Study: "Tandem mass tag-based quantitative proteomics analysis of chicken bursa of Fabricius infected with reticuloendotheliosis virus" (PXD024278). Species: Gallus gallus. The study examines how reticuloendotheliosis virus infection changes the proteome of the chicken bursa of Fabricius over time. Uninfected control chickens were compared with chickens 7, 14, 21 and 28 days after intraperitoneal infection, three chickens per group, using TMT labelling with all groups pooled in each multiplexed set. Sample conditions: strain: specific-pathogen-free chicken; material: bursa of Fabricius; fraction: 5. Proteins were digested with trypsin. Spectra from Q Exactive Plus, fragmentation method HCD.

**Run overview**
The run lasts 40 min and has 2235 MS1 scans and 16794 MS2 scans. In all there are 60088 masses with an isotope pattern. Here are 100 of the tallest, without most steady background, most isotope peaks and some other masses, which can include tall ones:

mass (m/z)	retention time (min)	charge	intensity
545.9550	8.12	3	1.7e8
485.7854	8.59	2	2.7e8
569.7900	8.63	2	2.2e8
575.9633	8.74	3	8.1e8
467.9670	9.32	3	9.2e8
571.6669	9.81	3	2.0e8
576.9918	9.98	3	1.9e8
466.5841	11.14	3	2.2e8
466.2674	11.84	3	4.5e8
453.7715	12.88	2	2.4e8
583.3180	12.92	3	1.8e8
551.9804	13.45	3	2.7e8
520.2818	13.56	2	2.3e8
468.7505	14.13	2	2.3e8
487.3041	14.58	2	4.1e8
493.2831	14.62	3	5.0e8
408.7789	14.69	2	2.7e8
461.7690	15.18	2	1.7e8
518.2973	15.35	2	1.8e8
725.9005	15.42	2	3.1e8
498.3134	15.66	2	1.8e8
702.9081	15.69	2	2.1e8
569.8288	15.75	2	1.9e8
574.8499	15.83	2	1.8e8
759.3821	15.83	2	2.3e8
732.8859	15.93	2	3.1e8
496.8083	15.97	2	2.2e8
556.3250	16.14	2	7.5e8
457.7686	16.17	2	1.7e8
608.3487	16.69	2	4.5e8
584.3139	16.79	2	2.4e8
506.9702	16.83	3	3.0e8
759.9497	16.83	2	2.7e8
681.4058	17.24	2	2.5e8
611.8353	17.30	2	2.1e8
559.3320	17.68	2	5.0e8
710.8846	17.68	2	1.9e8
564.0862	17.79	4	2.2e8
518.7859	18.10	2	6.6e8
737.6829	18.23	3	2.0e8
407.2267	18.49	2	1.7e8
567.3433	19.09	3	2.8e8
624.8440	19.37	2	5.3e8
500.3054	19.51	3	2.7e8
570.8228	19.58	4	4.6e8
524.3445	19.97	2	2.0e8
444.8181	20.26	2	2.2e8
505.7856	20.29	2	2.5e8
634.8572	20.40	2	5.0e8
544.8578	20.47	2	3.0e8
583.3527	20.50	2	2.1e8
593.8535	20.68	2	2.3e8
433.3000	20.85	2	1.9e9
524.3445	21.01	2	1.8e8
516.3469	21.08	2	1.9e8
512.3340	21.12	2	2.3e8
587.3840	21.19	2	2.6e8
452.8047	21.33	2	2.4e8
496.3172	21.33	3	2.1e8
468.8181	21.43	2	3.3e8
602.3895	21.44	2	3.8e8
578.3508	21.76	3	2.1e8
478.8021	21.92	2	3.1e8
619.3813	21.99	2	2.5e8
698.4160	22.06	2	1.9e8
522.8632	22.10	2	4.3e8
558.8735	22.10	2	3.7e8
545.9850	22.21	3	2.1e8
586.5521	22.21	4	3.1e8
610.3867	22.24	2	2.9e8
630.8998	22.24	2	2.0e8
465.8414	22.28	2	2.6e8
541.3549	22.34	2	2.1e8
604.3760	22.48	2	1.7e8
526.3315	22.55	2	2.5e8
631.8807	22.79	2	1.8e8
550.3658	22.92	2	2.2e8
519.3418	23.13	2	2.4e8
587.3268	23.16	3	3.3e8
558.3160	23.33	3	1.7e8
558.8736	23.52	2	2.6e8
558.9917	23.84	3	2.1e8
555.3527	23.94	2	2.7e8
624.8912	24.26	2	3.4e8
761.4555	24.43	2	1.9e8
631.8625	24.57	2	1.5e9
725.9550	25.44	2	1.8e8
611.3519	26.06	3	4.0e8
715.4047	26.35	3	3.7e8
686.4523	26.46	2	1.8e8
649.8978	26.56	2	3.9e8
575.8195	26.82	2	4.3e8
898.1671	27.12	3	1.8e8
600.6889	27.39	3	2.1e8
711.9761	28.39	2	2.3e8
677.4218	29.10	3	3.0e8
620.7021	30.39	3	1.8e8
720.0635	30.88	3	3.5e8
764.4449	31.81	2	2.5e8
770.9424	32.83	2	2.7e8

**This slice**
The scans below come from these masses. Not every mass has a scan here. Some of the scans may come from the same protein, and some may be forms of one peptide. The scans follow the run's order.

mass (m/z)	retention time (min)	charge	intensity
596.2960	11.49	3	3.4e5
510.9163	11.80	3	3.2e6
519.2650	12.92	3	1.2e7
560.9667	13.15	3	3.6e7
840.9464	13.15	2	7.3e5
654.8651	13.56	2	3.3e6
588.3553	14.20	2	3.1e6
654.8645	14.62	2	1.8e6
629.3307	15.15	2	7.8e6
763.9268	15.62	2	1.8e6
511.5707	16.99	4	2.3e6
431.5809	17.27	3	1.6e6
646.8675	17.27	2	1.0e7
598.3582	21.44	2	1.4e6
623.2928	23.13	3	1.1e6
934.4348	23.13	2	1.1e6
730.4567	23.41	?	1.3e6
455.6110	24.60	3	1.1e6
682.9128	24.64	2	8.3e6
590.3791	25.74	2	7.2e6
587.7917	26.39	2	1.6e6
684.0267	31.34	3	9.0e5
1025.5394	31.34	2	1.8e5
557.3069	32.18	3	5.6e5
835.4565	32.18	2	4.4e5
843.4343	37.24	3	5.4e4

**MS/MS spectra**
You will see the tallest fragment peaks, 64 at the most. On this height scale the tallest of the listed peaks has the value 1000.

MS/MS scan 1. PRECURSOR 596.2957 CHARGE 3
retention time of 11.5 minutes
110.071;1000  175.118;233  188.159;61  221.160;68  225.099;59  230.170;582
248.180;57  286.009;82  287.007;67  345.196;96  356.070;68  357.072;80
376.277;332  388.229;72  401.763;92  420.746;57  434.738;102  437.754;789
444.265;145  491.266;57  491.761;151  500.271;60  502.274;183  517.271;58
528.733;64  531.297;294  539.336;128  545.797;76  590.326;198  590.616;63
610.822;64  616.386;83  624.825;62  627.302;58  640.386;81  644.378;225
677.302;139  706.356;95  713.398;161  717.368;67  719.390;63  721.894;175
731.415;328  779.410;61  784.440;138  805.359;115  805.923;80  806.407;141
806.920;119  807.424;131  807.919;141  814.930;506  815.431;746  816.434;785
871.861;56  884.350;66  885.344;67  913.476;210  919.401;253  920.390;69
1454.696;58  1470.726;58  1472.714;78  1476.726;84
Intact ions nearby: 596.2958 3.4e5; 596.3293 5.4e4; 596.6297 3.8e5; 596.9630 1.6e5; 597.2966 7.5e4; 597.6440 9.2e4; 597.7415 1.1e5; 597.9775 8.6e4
Matched peaks:
mz,ion
110.071,H immonium
230.170,whole tag
731.415,b5
531.297,b3
919.401,y7
175.118,y1
644.378,b4
713.398,b5-H2O
491.761,b7++
444.265,b2
677.302,y5
805.359,y6
434.738,b6++
616.386,a4
388.229,y3
528.733,y8++
590.616,parent-NH3+++
517.271,y4
Assignment: [TMT6plex]-VN[Deamidated]SLSHNQC[Carbamidomethyl]ENVR - 98%
Source protein: Origin recognition complex subunit 3 (ORC3, A0A8V0XEB0)

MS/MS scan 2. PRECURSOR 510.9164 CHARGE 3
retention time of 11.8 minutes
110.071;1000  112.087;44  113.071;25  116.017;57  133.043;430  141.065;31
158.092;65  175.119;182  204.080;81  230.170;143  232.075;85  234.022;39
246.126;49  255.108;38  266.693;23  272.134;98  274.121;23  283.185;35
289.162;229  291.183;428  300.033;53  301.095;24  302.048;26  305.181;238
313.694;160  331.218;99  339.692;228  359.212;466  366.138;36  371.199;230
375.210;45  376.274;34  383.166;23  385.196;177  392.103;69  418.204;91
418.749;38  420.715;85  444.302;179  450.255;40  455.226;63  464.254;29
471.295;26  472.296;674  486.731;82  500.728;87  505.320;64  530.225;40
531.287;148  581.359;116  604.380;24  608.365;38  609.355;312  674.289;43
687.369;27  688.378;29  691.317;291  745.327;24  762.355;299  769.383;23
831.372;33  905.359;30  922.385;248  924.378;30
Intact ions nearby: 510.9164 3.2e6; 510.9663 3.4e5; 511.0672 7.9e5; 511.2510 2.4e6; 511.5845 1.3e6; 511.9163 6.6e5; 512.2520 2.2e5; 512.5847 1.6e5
Matched peaks:
mz,ion
110.071,H immonium
472.296,b2
359.212,b1
133.043,C(cam) immonium
609.355,b3
762.355,y6
691.317,y5
922.385,y7
305.181,b3++
289.162,y2
175.119,y1
444.302,a2
385.196,b4++
531.287,y4
230.170,whole tag
581.359,a3
331.218,a1
272.134,y2-NH3
418.204,y3
500.728,b6++
420.715,b5++
232.075,int C[Carbamidomethyl]A
204.080,int C[Carbamidomethyl]A-CO
392.103,int C[Carbamidomethyl]AC[Carbamidomethyl]
158.092,y1-NH3
246.126,int C[Carbamidomethyl]L-CO
112.087,R-NH3 immonium
674.289,y5-NH3
530.225,y8++
905.359,y7-NH3
745.327,y6-NH3
274.121,int C[Carbamidomethyl]L
769.383,b4
Assignment: [TMT6plex]-ELHC[Carbamidomethyl]AC[Carbamidomethyl]LENR - 99%
Source protein: Origin recognition complex subunit 3 (ORC3, A0A8V0XEB0)

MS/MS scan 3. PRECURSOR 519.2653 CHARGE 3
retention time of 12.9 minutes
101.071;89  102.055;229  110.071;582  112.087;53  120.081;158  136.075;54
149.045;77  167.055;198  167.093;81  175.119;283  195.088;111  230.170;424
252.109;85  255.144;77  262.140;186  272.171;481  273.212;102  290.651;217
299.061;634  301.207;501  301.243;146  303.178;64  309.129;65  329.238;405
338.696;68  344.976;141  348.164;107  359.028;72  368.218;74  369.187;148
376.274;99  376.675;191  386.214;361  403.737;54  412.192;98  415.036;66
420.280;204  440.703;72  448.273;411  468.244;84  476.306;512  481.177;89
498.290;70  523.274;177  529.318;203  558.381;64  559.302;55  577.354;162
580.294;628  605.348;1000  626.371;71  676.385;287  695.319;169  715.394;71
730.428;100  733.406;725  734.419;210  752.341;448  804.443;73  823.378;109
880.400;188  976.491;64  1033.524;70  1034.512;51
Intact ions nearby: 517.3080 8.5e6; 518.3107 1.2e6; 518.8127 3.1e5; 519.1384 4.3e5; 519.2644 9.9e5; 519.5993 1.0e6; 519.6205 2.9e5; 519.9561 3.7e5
Matched peaks:
mz,ion
605.348,b3
733.406,b5
580.294,y5
110.071,H immonium
476.306,b2
272.171,y2
752.341,y7
230.170,whole tag
329.238,b1
386.214,y3
676.385,b4
175.119,y1
102.055,E immonium
290.651,y5++
376.675,y7++
880.400,y9
262.140,y4++
523.274,y4
695.319,y6
577.354,a3
120.081,F immonium
369.187,y3-NH3
301.243,a1
195.088,int GH
823.378,y8
348.164,y6++
412.192,y8++
252.109,int HN
167.093,int GH-CO
255.144,y2-NH3
804.443,b6
440.703,y9++
715.394,b5-H2O
309.129,int GHN
976.491,b8
112.087,R-NH3 immonium
Assignment: [TMT6plex]-VFEAGAGDGHNPR - 99%
Source protein: Leucine--tRNA ligase, cytoplasmic (LARS, A0A8V0Z3U7)

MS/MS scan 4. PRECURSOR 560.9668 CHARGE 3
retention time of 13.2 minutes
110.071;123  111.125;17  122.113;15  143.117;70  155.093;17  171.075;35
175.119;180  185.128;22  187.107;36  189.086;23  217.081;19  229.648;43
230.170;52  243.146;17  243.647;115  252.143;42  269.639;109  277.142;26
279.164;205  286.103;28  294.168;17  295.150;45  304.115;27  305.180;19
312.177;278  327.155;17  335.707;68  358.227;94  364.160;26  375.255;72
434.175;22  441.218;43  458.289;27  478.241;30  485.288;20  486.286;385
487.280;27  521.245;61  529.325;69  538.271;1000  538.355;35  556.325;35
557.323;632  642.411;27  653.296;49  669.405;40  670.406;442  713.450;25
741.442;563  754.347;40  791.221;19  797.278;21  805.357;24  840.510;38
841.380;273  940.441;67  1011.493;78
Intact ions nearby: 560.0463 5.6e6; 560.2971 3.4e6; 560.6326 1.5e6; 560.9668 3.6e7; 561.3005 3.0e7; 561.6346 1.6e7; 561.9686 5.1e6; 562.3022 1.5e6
Matched peaks:
mz,ion
538.271,y4
557.323,b3
741.442,b5
670.406,b4
486.286,b2
312.177,y2
841.380,y7
175.119,y1
110.071,H immonium
269.639,y4++
358.227,b1
529.325,a3
940.441,y8
521.245,y4-NH3
230.170,whole tag
653.296,y5
295.150,y2-NH3
441.218,y3
754.347,y6
840.510,b6
187.107,int VS
171.075,int ST-H2O
286.103,int STD-H2O
304.115,int STD
642.411,a4
458.289,a2
364.160,int PEH
713.450,a5
189.086,int ST
185.128,int AL
217.081,int TD
327.155,y5++
294.168,y2-H2O
Assignment: [TMT6plex]-QQALAVSTDPEHR - 99%
Source protein: Coatomer subunit beta' (COPB2, A0A8V1A960)

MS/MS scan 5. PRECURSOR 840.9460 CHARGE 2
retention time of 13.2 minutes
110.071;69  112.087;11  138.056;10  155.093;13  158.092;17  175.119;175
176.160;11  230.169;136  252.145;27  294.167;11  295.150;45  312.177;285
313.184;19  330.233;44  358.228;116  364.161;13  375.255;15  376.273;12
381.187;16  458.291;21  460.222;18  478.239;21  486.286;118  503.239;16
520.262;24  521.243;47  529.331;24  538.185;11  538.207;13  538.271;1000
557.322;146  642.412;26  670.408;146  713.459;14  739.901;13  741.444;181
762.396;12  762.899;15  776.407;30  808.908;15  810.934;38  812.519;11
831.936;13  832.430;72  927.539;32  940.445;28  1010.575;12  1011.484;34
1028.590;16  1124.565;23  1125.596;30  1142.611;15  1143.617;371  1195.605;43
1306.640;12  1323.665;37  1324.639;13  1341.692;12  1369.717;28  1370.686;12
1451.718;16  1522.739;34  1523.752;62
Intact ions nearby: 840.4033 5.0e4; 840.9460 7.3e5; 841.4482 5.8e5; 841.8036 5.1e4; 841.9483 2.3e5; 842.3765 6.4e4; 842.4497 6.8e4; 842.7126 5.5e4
Same neutral mass as scan 4, at another charge and at about the same time. Shared peaks include that scan's b2, b3, b4, b5, y1, y2, y4 and y8.
Matched peaks:
mz,ion
538.271,y4
1143.617,b9
312.177,y2
741.444,b5
175.119,y1
670.408,b4
557.322,b3
230.169,whole tag
486.286,b2
358.228,b1
832.430,parent-NH3++
110.071,H immonium
521.243,y4-NH3
295.150,y2-NH3
330.233,a1
1195.605,y11
1323.665,y12
1011.484,y9
927.539,b7
940.445,y8
1369.717,b11
642.412,a4
529.331,a3
520.262,y4-H2O
1124.565,y10
458.291,a2
313.184,int QAL
158.092,y1-NH3
1028.590,b8
831.936,parent-H2O++
364.161,int PEH
1010.575,b8-H2O
1306.640,y12-NH3
112.087,R-NH3 immonium
294.167,y2-H2O
Assignment: [TMT6plex]-QQALAVSTDPEHR - 99%
Source protein: Coatomer subunit beta' (COPB2, A0A8V1A960)

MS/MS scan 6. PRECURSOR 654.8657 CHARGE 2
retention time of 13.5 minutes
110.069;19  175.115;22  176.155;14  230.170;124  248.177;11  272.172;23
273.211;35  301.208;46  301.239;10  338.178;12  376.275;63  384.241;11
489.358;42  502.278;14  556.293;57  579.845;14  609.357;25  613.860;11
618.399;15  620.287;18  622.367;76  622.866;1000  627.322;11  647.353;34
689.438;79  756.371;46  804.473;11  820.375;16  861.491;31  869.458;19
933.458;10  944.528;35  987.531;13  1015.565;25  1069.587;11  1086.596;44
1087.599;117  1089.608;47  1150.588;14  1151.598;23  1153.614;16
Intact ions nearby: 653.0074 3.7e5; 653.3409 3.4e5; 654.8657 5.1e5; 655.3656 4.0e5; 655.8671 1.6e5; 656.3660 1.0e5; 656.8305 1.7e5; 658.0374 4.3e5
Matched peaks:
mz,ion
622.866,parent-CH4SO++
230.170,whole tag
689.438,y4
376.275,y1
556.293,b4-CH4SO
756.371,b6-CH4SO
301.208,b1
489.358,y2
944.528,y7-CH4SO
273.211,a1
861.491,y6
869.458,b7-CH4SO
620.287,b4
820.375,b6
618.399,y3
804.473,y5
933.458,b7
Assignment: [TMT6plex]-AM[Oxidation]GDAEIK[TMT6plex] - 99%
Source protein: Coatomer subunit beta' (COPB2, A0A8V1A960)

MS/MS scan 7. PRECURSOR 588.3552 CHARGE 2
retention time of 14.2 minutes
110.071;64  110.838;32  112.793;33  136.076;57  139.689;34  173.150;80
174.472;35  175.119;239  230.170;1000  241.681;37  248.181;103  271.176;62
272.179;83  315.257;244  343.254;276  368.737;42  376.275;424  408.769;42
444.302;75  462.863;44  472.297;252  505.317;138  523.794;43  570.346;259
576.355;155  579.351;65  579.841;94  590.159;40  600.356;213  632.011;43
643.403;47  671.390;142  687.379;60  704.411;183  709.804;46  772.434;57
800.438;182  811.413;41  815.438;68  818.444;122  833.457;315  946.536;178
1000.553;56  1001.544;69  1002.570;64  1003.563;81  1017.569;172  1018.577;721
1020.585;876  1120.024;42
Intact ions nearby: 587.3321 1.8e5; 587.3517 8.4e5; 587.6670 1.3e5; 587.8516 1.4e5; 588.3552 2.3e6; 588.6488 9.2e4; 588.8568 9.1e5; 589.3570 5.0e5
Matched peaks:
mz,ion
230.170,whole tag
376.275,y1
833.457,y6
343.254,b1
472.297,b2
315.257,a1
600.356,b4
704.411,y5
800.438,b6
576.355,y3
671.390,b5
505.317,y2
579.841,parent-NH3++
444.302,a2
815.438,y6-H2O
579.351,parent-H2O++
772.434,a6
Assignment: [TMT6plex]-LEAGAEK[TMT6plex] - 20%; [TMT6plex]-LAEGAEK[TMT6plex] - 10%
The order of two neighbouring residues is in doubt.

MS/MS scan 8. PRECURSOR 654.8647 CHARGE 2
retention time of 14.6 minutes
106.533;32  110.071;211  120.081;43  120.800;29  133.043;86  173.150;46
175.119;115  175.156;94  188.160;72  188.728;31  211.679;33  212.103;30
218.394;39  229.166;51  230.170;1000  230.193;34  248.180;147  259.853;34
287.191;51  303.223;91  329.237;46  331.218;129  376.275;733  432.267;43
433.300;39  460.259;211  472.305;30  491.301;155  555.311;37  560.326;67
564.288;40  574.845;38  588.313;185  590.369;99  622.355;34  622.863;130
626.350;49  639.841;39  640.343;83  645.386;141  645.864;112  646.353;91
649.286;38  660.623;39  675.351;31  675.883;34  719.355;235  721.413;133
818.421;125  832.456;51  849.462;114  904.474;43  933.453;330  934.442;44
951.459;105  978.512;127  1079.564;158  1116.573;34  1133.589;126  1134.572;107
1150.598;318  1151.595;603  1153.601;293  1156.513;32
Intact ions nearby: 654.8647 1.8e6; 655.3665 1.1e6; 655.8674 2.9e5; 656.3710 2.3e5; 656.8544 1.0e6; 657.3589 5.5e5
Matched peaks:
mz,ion
230.170,whole tag
376.275,y1
933.453,b6
719.355,b4
460.259,b2
588.313,b3
491.301,y2
721.413,y4
331.218,b1
978.512,y6
818.421,b5
849.462,y5
645.864,parent-H2O++
590.369,y3
303.223,a1
646.353,parent-NH3++
560.326,a3
432.267,a2
Assignment: [TMT6plex]-TEQMVDK[TMT6plex] - 99%
Source protein: Synaptosomal-associated protein 29 (RCJMB04_4l20, Q5ZLV0)

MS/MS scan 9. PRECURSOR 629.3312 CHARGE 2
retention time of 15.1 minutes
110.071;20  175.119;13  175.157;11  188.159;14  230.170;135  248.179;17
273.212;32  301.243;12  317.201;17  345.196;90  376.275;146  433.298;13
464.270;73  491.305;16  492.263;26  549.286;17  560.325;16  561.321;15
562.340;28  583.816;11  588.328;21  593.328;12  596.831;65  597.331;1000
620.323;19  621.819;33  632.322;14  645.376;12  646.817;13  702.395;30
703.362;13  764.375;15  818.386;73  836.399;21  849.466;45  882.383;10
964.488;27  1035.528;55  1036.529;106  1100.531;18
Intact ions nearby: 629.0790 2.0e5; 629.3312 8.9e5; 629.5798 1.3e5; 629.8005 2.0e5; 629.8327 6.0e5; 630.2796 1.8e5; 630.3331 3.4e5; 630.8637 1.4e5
Matched peaks:
mz,ion
597.331,parent-CH4SO++
376.275,y1
230.170,whole tag
345.196,b1
818.386,b6-CH4SO
464.270,a2
849.466,y6-CH4SO
702.395,y5-CH4SO
562.340,y3
492.263,b2
620.323,parent-H2O++
549.286,b3
317.201,a1
491.305,y2
632.322,b4-CH4SO
703.362,b5-CH4SO
645.376,y4-CH4SO
882.383,b6
Assignment: [TMT6plex]-DFGM[Oxidation]ADK[TMT6plex] - 99%
Source protein: Coatomer subunit beta' (COPB2, A0A8V1A960)

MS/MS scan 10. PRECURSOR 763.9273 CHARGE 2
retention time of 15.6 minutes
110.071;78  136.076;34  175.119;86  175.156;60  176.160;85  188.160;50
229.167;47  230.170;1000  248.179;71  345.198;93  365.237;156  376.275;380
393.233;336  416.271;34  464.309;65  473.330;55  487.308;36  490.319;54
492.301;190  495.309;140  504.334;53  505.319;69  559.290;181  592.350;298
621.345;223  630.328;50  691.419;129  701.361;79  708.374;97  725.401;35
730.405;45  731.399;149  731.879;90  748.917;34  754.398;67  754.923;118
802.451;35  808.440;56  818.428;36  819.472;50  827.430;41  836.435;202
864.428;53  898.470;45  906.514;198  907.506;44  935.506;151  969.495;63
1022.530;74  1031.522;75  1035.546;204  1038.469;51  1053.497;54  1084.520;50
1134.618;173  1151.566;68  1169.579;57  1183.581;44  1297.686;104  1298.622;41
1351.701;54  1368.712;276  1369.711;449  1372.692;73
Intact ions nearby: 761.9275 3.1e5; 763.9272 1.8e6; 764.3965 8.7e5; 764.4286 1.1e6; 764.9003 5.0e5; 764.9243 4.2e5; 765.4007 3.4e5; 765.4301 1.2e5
Matched peaks:
mz,ion
230.170,whole tag
376.275,y1
393.233,b1
592.350,y3
621.345,b3
1035.546,y7
836.435,b5
906.514,y6
492.301,b2
559.290,y8-NH3++
1134.618,y8
365.237,a1
935.506,b6
691.419,y4
754.923,parent-H2O++
708.374,b4
1022.530,b7
505.319,y2
1151.566,b8
464.309,a2
808.440,a5
819.472,y5
907.506,a6
818.428,b5-H2O
487.308,y2-H2O
802.451,y5-NH3
136.076,Y immonium
Assignment: [TMT6plex]-YVESQVSEK[TMT6plex] - 99%
Source protein: Origin recognition complex subunit 3 (ORC3, A0A8V0XEB0)

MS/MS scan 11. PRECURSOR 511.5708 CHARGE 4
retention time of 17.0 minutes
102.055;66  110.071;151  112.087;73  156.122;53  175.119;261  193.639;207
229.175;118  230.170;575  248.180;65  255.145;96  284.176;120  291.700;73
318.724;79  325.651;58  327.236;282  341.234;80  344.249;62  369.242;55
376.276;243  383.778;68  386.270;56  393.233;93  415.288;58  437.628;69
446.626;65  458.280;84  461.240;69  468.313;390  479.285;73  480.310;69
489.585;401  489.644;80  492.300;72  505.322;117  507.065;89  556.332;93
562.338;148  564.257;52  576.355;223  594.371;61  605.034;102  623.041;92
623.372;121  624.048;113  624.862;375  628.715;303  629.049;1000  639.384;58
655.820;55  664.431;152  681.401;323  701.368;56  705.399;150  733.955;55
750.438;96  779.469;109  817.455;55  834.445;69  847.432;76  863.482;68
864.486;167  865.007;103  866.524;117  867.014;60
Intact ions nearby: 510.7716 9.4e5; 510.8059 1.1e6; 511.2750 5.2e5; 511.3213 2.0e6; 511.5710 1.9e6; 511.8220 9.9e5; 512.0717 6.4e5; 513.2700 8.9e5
Matched peaks:
mz,ion
230.170,whole tag
468.313,b2-NH3
624.862,y7++
681.401,y8++
376.276,y1
576.355,y3
193.639,b1++
664.431,b4-NH3
705.399,y4
505.322,y2
779.469,y10++
556.332,b11+++
507.065,parent-NH3++++
341.234,b4++
489.644,b9+++
291.700,b3++
112.087,R-NH3 immonium
834.445,y5
102.055,E immonium
446.626,b8+++
386.270,b1
733.955,b9++
Assignment: [TMT6plex]-RVPVLGK[TMT6plex]EEAEK[TMT6plex] picked at isotope +1 - 99%
Source protein: Leucine--tRNA ligase, cytoplasmic (LARS, A0A8V0Z3U7)

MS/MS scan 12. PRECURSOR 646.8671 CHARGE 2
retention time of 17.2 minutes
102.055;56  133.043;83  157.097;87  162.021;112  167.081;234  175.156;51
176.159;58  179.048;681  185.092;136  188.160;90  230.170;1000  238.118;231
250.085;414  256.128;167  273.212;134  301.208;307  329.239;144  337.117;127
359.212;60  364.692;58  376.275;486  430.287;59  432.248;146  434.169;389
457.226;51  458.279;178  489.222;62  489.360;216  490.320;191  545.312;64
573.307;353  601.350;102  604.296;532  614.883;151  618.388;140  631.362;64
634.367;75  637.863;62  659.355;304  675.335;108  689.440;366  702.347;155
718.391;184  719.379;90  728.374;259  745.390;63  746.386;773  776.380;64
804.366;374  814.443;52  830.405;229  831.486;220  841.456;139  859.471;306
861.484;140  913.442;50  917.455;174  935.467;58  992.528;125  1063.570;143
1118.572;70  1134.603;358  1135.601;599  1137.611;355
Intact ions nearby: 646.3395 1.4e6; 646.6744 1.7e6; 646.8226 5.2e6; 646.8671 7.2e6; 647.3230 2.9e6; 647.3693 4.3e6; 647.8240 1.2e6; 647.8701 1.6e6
Compared with scan 6, the neutral mass is about 16.00 Da lighter. Recurring here: scan 6's b1, y1, y2, y4 and y6. Shifted by that mass: that scan's b4 to 604.296, b7 to 917.455.
Matched peaks:
mz,ion
230.170,whole tag
604.296,b4
376.275,y1
689.440,y4
301.208,b1
489.360,y2
917.455,b7
432.248,b2
861.484,y6
273.212,a1
992.528,y7
675.335,b5
637.863,parent-H2O++
102.055,E immonium
Assignment: [TMT6plex]-AMGDAEIK[TMT6plex] - 99%
Source protein: Coatomer subunit beta' (COPB2, A0A8V1A960)
Probable second peptide in the scan: [TMT6plex]-VESNSLPSAC[Carbamidomethyl] [z=2] - y1 179.048, y2 250.085, y3 337.117, y4 434.169, b2 458.279, b3 545.312, b4 659.355, b5 746.386, b6 859.471

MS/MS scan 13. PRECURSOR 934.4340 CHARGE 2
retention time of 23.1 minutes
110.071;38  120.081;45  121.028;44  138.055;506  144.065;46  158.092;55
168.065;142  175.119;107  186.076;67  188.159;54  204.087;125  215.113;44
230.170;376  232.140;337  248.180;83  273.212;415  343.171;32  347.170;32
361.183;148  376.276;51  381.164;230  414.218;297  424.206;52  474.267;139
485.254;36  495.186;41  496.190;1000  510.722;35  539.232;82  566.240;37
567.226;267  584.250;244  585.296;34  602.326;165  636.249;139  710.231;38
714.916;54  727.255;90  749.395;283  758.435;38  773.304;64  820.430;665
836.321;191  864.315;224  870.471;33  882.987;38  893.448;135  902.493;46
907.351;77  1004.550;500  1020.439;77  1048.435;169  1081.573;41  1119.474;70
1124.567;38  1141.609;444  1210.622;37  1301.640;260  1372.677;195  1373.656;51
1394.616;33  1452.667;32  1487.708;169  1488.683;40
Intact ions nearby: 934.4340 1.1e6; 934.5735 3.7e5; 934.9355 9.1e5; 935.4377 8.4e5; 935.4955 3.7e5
Matched peaks:
mz,ion
496.190,b2
820.430,y7
1004.550,y9
1141.609,y10
230.170,whole tag
232.140,y2
749.395,y6
567.226,b3
1301.640,y11
381.164,b1
864.315,b5
1372.677,y12
836.321,a5
1048.435,b7
1487.708,y13
602.326,y5
361.183,y3
474.267,y4
175.119,y1
727.255,b4
539.232,a3
1020.439,a7
1119.474,b8
158.092,y1-NH3
120.081,F immonium
215.113,y2-NH3
110.071,H immonium
585.296,y5-NH3
343.171,y3-H2O
347.170,int AFQ
Assignment: [TMT6plex]-C[Trioxidation]DAC[Carbamidomethyl]HAIAFQLEGR - 90%
Source protein: Marginal zone B and B1 cell specific protein (MZB1, A0A8V0XSZ9)

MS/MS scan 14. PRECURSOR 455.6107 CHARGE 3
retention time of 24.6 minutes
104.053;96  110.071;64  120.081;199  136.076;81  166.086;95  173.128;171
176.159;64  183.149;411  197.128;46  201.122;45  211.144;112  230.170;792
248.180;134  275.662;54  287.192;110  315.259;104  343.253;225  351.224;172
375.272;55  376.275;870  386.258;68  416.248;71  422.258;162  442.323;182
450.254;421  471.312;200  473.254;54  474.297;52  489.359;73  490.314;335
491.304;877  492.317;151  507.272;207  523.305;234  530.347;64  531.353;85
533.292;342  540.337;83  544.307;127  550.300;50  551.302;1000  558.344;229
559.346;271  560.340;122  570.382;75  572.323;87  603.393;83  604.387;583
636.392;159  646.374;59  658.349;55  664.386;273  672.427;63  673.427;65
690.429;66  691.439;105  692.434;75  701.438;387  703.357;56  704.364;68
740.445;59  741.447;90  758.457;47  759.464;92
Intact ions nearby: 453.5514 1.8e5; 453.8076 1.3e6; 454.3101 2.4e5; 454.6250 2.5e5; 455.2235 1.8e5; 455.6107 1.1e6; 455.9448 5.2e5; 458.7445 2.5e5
Matched peaks:
mz,ion
551.302,b3
491.304,y2
376.275,y1
230.170,whole tag
604.387,y3
450.254,b2
183.149,int IP-CO
701.438,y4
533.292,b3-H2O
664.386,b4
523.305,a3
351.224,y4++
422.258,a2
636.392,a4
211.144,int IP
287.192,b1
136.076,Y immonium
646.374,b4-H2O
Assignment: [TMT6plex]-GYTIPLDK[TMT6plex] - 99%
Source protein: SNW domain-containing protein 1 (SNW1, A0A8V0XNZ1)

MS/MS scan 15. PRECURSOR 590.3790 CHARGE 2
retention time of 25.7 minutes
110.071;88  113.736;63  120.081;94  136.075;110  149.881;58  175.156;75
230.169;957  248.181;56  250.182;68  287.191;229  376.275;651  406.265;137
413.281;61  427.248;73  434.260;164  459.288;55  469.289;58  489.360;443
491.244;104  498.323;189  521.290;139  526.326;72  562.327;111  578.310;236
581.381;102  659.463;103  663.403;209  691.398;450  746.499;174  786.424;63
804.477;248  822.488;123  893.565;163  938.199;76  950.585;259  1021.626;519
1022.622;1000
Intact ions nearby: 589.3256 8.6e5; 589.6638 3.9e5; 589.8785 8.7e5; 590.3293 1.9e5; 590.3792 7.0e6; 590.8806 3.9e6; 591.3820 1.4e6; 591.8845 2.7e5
Matched peaks:
mz,ion
230.169,whole tag
376.275,y1
691.398,b5
489.360,y2
804.477,b6
578.310,b4
287.191,b1
663.403,a5
746.499,y5
434.260,b2
893.565,y6
521.290,b3
406.265,a2
659.463,y4
581.381,parent-H2O++
120.081,F immonium
Assignment: [TMT6plex]-GFSGILK[TMT6plex] - 99%
Source protein: Pseudouridylate synthase 7 homolog (PUS7, A0A8V0Y5Y2)

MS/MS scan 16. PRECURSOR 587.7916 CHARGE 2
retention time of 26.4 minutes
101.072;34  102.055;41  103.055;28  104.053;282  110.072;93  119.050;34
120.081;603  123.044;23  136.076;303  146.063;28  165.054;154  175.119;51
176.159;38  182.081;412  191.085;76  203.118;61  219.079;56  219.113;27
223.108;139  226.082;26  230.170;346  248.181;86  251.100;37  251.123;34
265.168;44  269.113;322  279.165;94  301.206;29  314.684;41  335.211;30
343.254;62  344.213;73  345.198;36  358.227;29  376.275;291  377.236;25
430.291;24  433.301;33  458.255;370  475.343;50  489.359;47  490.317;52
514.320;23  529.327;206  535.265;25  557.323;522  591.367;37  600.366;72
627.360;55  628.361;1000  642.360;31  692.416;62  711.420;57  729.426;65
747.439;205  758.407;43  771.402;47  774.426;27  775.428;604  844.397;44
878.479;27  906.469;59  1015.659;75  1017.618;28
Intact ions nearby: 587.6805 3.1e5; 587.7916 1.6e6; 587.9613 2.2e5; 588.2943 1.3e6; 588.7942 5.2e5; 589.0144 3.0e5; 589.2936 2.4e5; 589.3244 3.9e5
Matched peaks:
mz,ion
628.361,b4
775.428,b5
120.081,F immonium
557.323,b3
182.081,y1
458.255,b2
230.170,whole tag
269.113,y2
136.076,Y immonium
104.053,M immonium
529.327,a3
191.085,int MS-CO
344.213,b1
600.366,a4
906.469,b6
219.079,int MS
758.407,b5-NH3
251.100,y2-H2O
878.479,a6
219.113,int AF
Assignment: [TMT6plex]-NNVAFMSY - 99%
Source protein: Coatomer subunit beta' (COPB2, A0A8V1A960)

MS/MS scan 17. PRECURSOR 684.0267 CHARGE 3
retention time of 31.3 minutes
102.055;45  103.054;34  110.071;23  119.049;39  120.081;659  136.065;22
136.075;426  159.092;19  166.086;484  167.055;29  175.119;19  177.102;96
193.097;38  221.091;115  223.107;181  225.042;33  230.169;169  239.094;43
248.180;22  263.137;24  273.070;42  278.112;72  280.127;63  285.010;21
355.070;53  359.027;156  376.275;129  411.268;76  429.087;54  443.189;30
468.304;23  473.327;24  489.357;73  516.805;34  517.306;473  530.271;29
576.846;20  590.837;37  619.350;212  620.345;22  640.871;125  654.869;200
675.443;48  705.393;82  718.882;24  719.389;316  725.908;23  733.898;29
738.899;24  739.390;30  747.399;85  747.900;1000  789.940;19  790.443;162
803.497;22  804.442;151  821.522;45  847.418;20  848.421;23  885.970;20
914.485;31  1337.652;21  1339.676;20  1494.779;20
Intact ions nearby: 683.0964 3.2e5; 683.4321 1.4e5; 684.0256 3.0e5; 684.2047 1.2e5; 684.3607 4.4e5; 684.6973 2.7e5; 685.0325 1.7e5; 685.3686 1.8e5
Matched peaks:
mz,ion
747.900,b10++
120.081,F immonium
166.086,y1
517.306,b5++
136.075,Y immonium
719.389,b9++
619.350,b7++
654.869,b8++
223.107,y2
230.169,whole tag
804.442,b11++
221.091,int YG
411.268,b3++
278.112,int YGG
280.127,y3
102.055,E immonium
821.522,b3
193.097,int YG-CO
590.837,b6++
914.485,b13++
443.189,y4
739.390,b10-NH3++
738.899,b10-H2O++
885.970,b12++
1494.779,b10
Assignment: [TMT6plex]-SFK[TMT6plex]PDFGAEGIYGGF - 99%
Source protein: Coatomer subunit beta' (COPB2, A0A8V1A960)

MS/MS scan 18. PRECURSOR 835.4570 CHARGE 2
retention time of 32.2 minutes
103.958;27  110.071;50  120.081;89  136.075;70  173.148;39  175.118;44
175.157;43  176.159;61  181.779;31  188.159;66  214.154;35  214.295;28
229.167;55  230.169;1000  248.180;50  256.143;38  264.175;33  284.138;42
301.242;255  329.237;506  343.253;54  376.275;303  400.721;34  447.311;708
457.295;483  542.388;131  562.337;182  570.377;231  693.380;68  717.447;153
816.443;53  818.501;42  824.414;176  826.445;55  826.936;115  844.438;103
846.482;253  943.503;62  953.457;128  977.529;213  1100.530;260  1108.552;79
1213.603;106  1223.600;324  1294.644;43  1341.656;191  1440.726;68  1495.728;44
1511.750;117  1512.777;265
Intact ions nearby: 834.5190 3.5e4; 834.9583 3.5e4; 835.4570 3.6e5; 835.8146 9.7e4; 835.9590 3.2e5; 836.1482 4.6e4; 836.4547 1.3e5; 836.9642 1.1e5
Matched peaks:
mz,ion
230.169,whole tag
447.311,y2
329.237,b1
457.295,b2
1223.600,b8
376.275,y1
1100.530,y7
301.242,a1
846.482,b5
570.377,b3
977.529,b6
1341.656,y9
562.337,y3
824.414,y5
717.447,b4
542.388,a3
953.457,y6
826.936,parent-NH3++
1213.603,y8
120.081,F immonium
1108.552,b7
693.380,y4
826.445,parent-H2O++
1294.644,b9
Assignment: [TMT6plex]-VQIFEMMDAK[TMT6plex] - 99%
Source protein: NEK6-subfamily protein kinase (NEK6, A0A8V1AM83)

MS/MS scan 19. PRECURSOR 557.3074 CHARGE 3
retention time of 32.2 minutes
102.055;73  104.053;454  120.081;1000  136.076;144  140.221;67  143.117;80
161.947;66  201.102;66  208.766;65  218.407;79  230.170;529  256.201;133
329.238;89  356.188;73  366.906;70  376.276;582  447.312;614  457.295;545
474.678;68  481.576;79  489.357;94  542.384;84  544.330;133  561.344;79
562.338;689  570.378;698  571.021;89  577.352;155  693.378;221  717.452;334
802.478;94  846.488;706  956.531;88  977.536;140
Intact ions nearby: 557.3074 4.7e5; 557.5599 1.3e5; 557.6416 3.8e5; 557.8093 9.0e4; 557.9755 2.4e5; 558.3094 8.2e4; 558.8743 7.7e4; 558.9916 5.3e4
The same neutral mass as scan 18, at another charge and at about the same time. Shared peaks include scan 18's b3, b4, b5, b6, y1, y2, y3 and y4.
Matched peaks:
mz,ion
120.081,F immonium
846.488,b5
570.378,b3
562.338,y3
447.312,y2
376.276,y1
457.295,b2
230.170,whole tag
104.053,M immonium
717.452,b4
693.378,y4
977.536,b6
544.330,y3-H2O
329.238,b1
542.384,a3
102.055,E immonium
Assignment: [TMT6plex]-VQIFEMMDAK[TMT6plex] - 99%
Source protein: NEK6-subfamily protein kinase (NEK6, A0A8V1AM83)

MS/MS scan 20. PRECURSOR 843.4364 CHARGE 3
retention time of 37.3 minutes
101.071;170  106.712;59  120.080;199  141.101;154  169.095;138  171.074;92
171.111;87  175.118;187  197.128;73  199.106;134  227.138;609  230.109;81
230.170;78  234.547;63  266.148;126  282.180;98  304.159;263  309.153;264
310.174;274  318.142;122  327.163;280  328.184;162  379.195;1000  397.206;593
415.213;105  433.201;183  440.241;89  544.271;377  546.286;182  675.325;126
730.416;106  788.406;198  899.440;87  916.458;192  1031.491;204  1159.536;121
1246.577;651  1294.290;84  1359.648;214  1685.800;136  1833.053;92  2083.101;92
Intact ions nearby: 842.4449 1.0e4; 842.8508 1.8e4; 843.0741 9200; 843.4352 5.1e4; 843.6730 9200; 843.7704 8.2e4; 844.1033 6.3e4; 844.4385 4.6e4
Matched peaks:
mz,ion
1246.577,y10
227.138,b2
397.206,b4-H2O
544.271,b5-H2O
327.163,int PTQ
310.174,b3-H2O
309.153,int PTQ-H2O
304.159,y2
1359.648,y11
1031.491,y8
120.080,F immonium
788.406,y6
916.458,y7
175.118,y1
433.201,y3
546.286,y4
101.071,Q immonium
328.184,b3
141.101,int PA-CO
169.095,int PA
1685.800,y14
199.106,int PT
266.148,int PAP
675.325,y5
1159.536,y9
415.213,b4
282.180,int LPA
171.111,int PT-CO
899.440,y7-NH3
Assignment: [Acetyl]-ALTSFLPAPTQLSQDQLELEER - 99%
Source protein: SNW domain-containing protein 1 (SNW1, A0A8V0XNZ1)

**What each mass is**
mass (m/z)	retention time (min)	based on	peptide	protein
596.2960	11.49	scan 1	[TMT6plex]-VN[Deamidated]SLSHNQC[Carbamidomethyl]ENVR	ORC3
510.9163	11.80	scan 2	[TMT6plex]-ELHC[Carbamidomethyl]AC[Carbamidomethyl]LENR	ORC3
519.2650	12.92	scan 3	[TMT6plex]-VFEAGAGDGHNPR	LARS
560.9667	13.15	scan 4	[TMT6plex]-QQALAVSTDPEHR	COPB2
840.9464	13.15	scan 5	[TMT6plex]-QQALAVSTDPEHR	COPB2
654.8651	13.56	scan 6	[TMT6plex]-AM[Oxidation]GDAEIK[TMT6plex]	COPB2
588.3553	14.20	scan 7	[TMT6plex]-LEAGAEK[TMT6plex] (only a guess)	-
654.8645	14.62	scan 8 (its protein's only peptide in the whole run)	[TMT6plex]-TEQMVDK[TMT6plex]	Synaptosomal-associated protein 29 (Q5ZLV0) (rests on one peptide)
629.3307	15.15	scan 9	[TMT6plex]-DFGM[Oxidation]ADK[TMT6plex]	COPB2
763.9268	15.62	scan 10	[TMT6plex]-YVESQVSEK[TMT6plex]	ORC3
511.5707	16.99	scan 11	[TMT6plex]-RVPVLGK[TMT6plex]EEAEK[TMT6plex] picked at isotope +1	LARS
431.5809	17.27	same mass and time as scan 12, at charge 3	[TMT6plex]-AMGDAEIK[TMT6plex]	COPB2
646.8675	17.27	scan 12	[TMT6plex]-AMGDAEIK[TMT6plex]	COPB2
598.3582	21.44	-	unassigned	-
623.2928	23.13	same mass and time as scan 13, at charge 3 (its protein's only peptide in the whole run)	[TMT6plex]-C[Trioxidation]DAC[Carbamidomethyl]HAIAFQLEGR	MZB1 (rests on one peptide)
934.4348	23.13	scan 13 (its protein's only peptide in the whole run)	[TMT6plex]-C[Trioxidation]DAC[Carbamidomethyl]HAIAFQLEGR	MZB1 (rests on one peptide)
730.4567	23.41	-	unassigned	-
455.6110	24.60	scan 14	[TMT6plex]-GYTIPLDK[TMT6plex]	SNW1
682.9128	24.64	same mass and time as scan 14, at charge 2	[TMT6plex]-GYTIPLDK[TMT6plex]	SNW1
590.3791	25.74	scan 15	[TMT6plex]-GFSGILK[TMT6plex]	PUS7
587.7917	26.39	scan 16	[TMT6plex]-NNVAFMSY	COPB2
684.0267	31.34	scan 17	[TMT6plex]-SFK[TMT6plex]PDFGAEGIYGGF	COPB2
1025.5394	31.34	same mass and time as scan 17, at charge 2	[TMT6plex]-SFK[TMT6plex]PDFGAEGIYGGF	COPB2
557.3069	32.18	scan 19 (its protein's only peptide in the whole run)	[TMT6plex]-VQIFEMMDAK[TMT6plex]	NEK6 (rests on one peptide)
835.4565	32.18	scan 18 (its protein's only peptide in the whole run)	[TMT6plex]-VQIFEMMDAK[TMT6plex]	NEK6 (rests on one peptide)
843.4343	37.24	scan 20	[Acetyl]-ALTSFLPAPTQLSQDQLELEER	SNW1

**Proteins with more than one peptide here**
- Scans 1, 2 and 10: 3 peptides of Origin recognition complex subunit 3 (ORC3, A0A8V0XEB0). These scans cover residues 356-368, 376-384 and 438-447 of its 713 residues.
- Scans 3 and 11: 2 peptides of Leucine--tRNA ligase, cytoplasmic (LARS, A0A8V0Z3U7). These scans cover residues 70-82 and 1169-1180 of its 1218 residues.
- Scans 4, 5, 6, 9, 12, 16 and 17: 5 peptides of Coatomer subunit beta' (COPB2, A0A8V1A960). These scans cover residues 341-348, 435-449, 614-620, 644-656 and 737-744 of its 925 residues.
- Scans 14 and 20: 2 peptides of SNW domain-containing protein 1 (SNW1, A0A8V0XNZ1). These scans cover residues 2-23 and 259-266 of its 556 residues.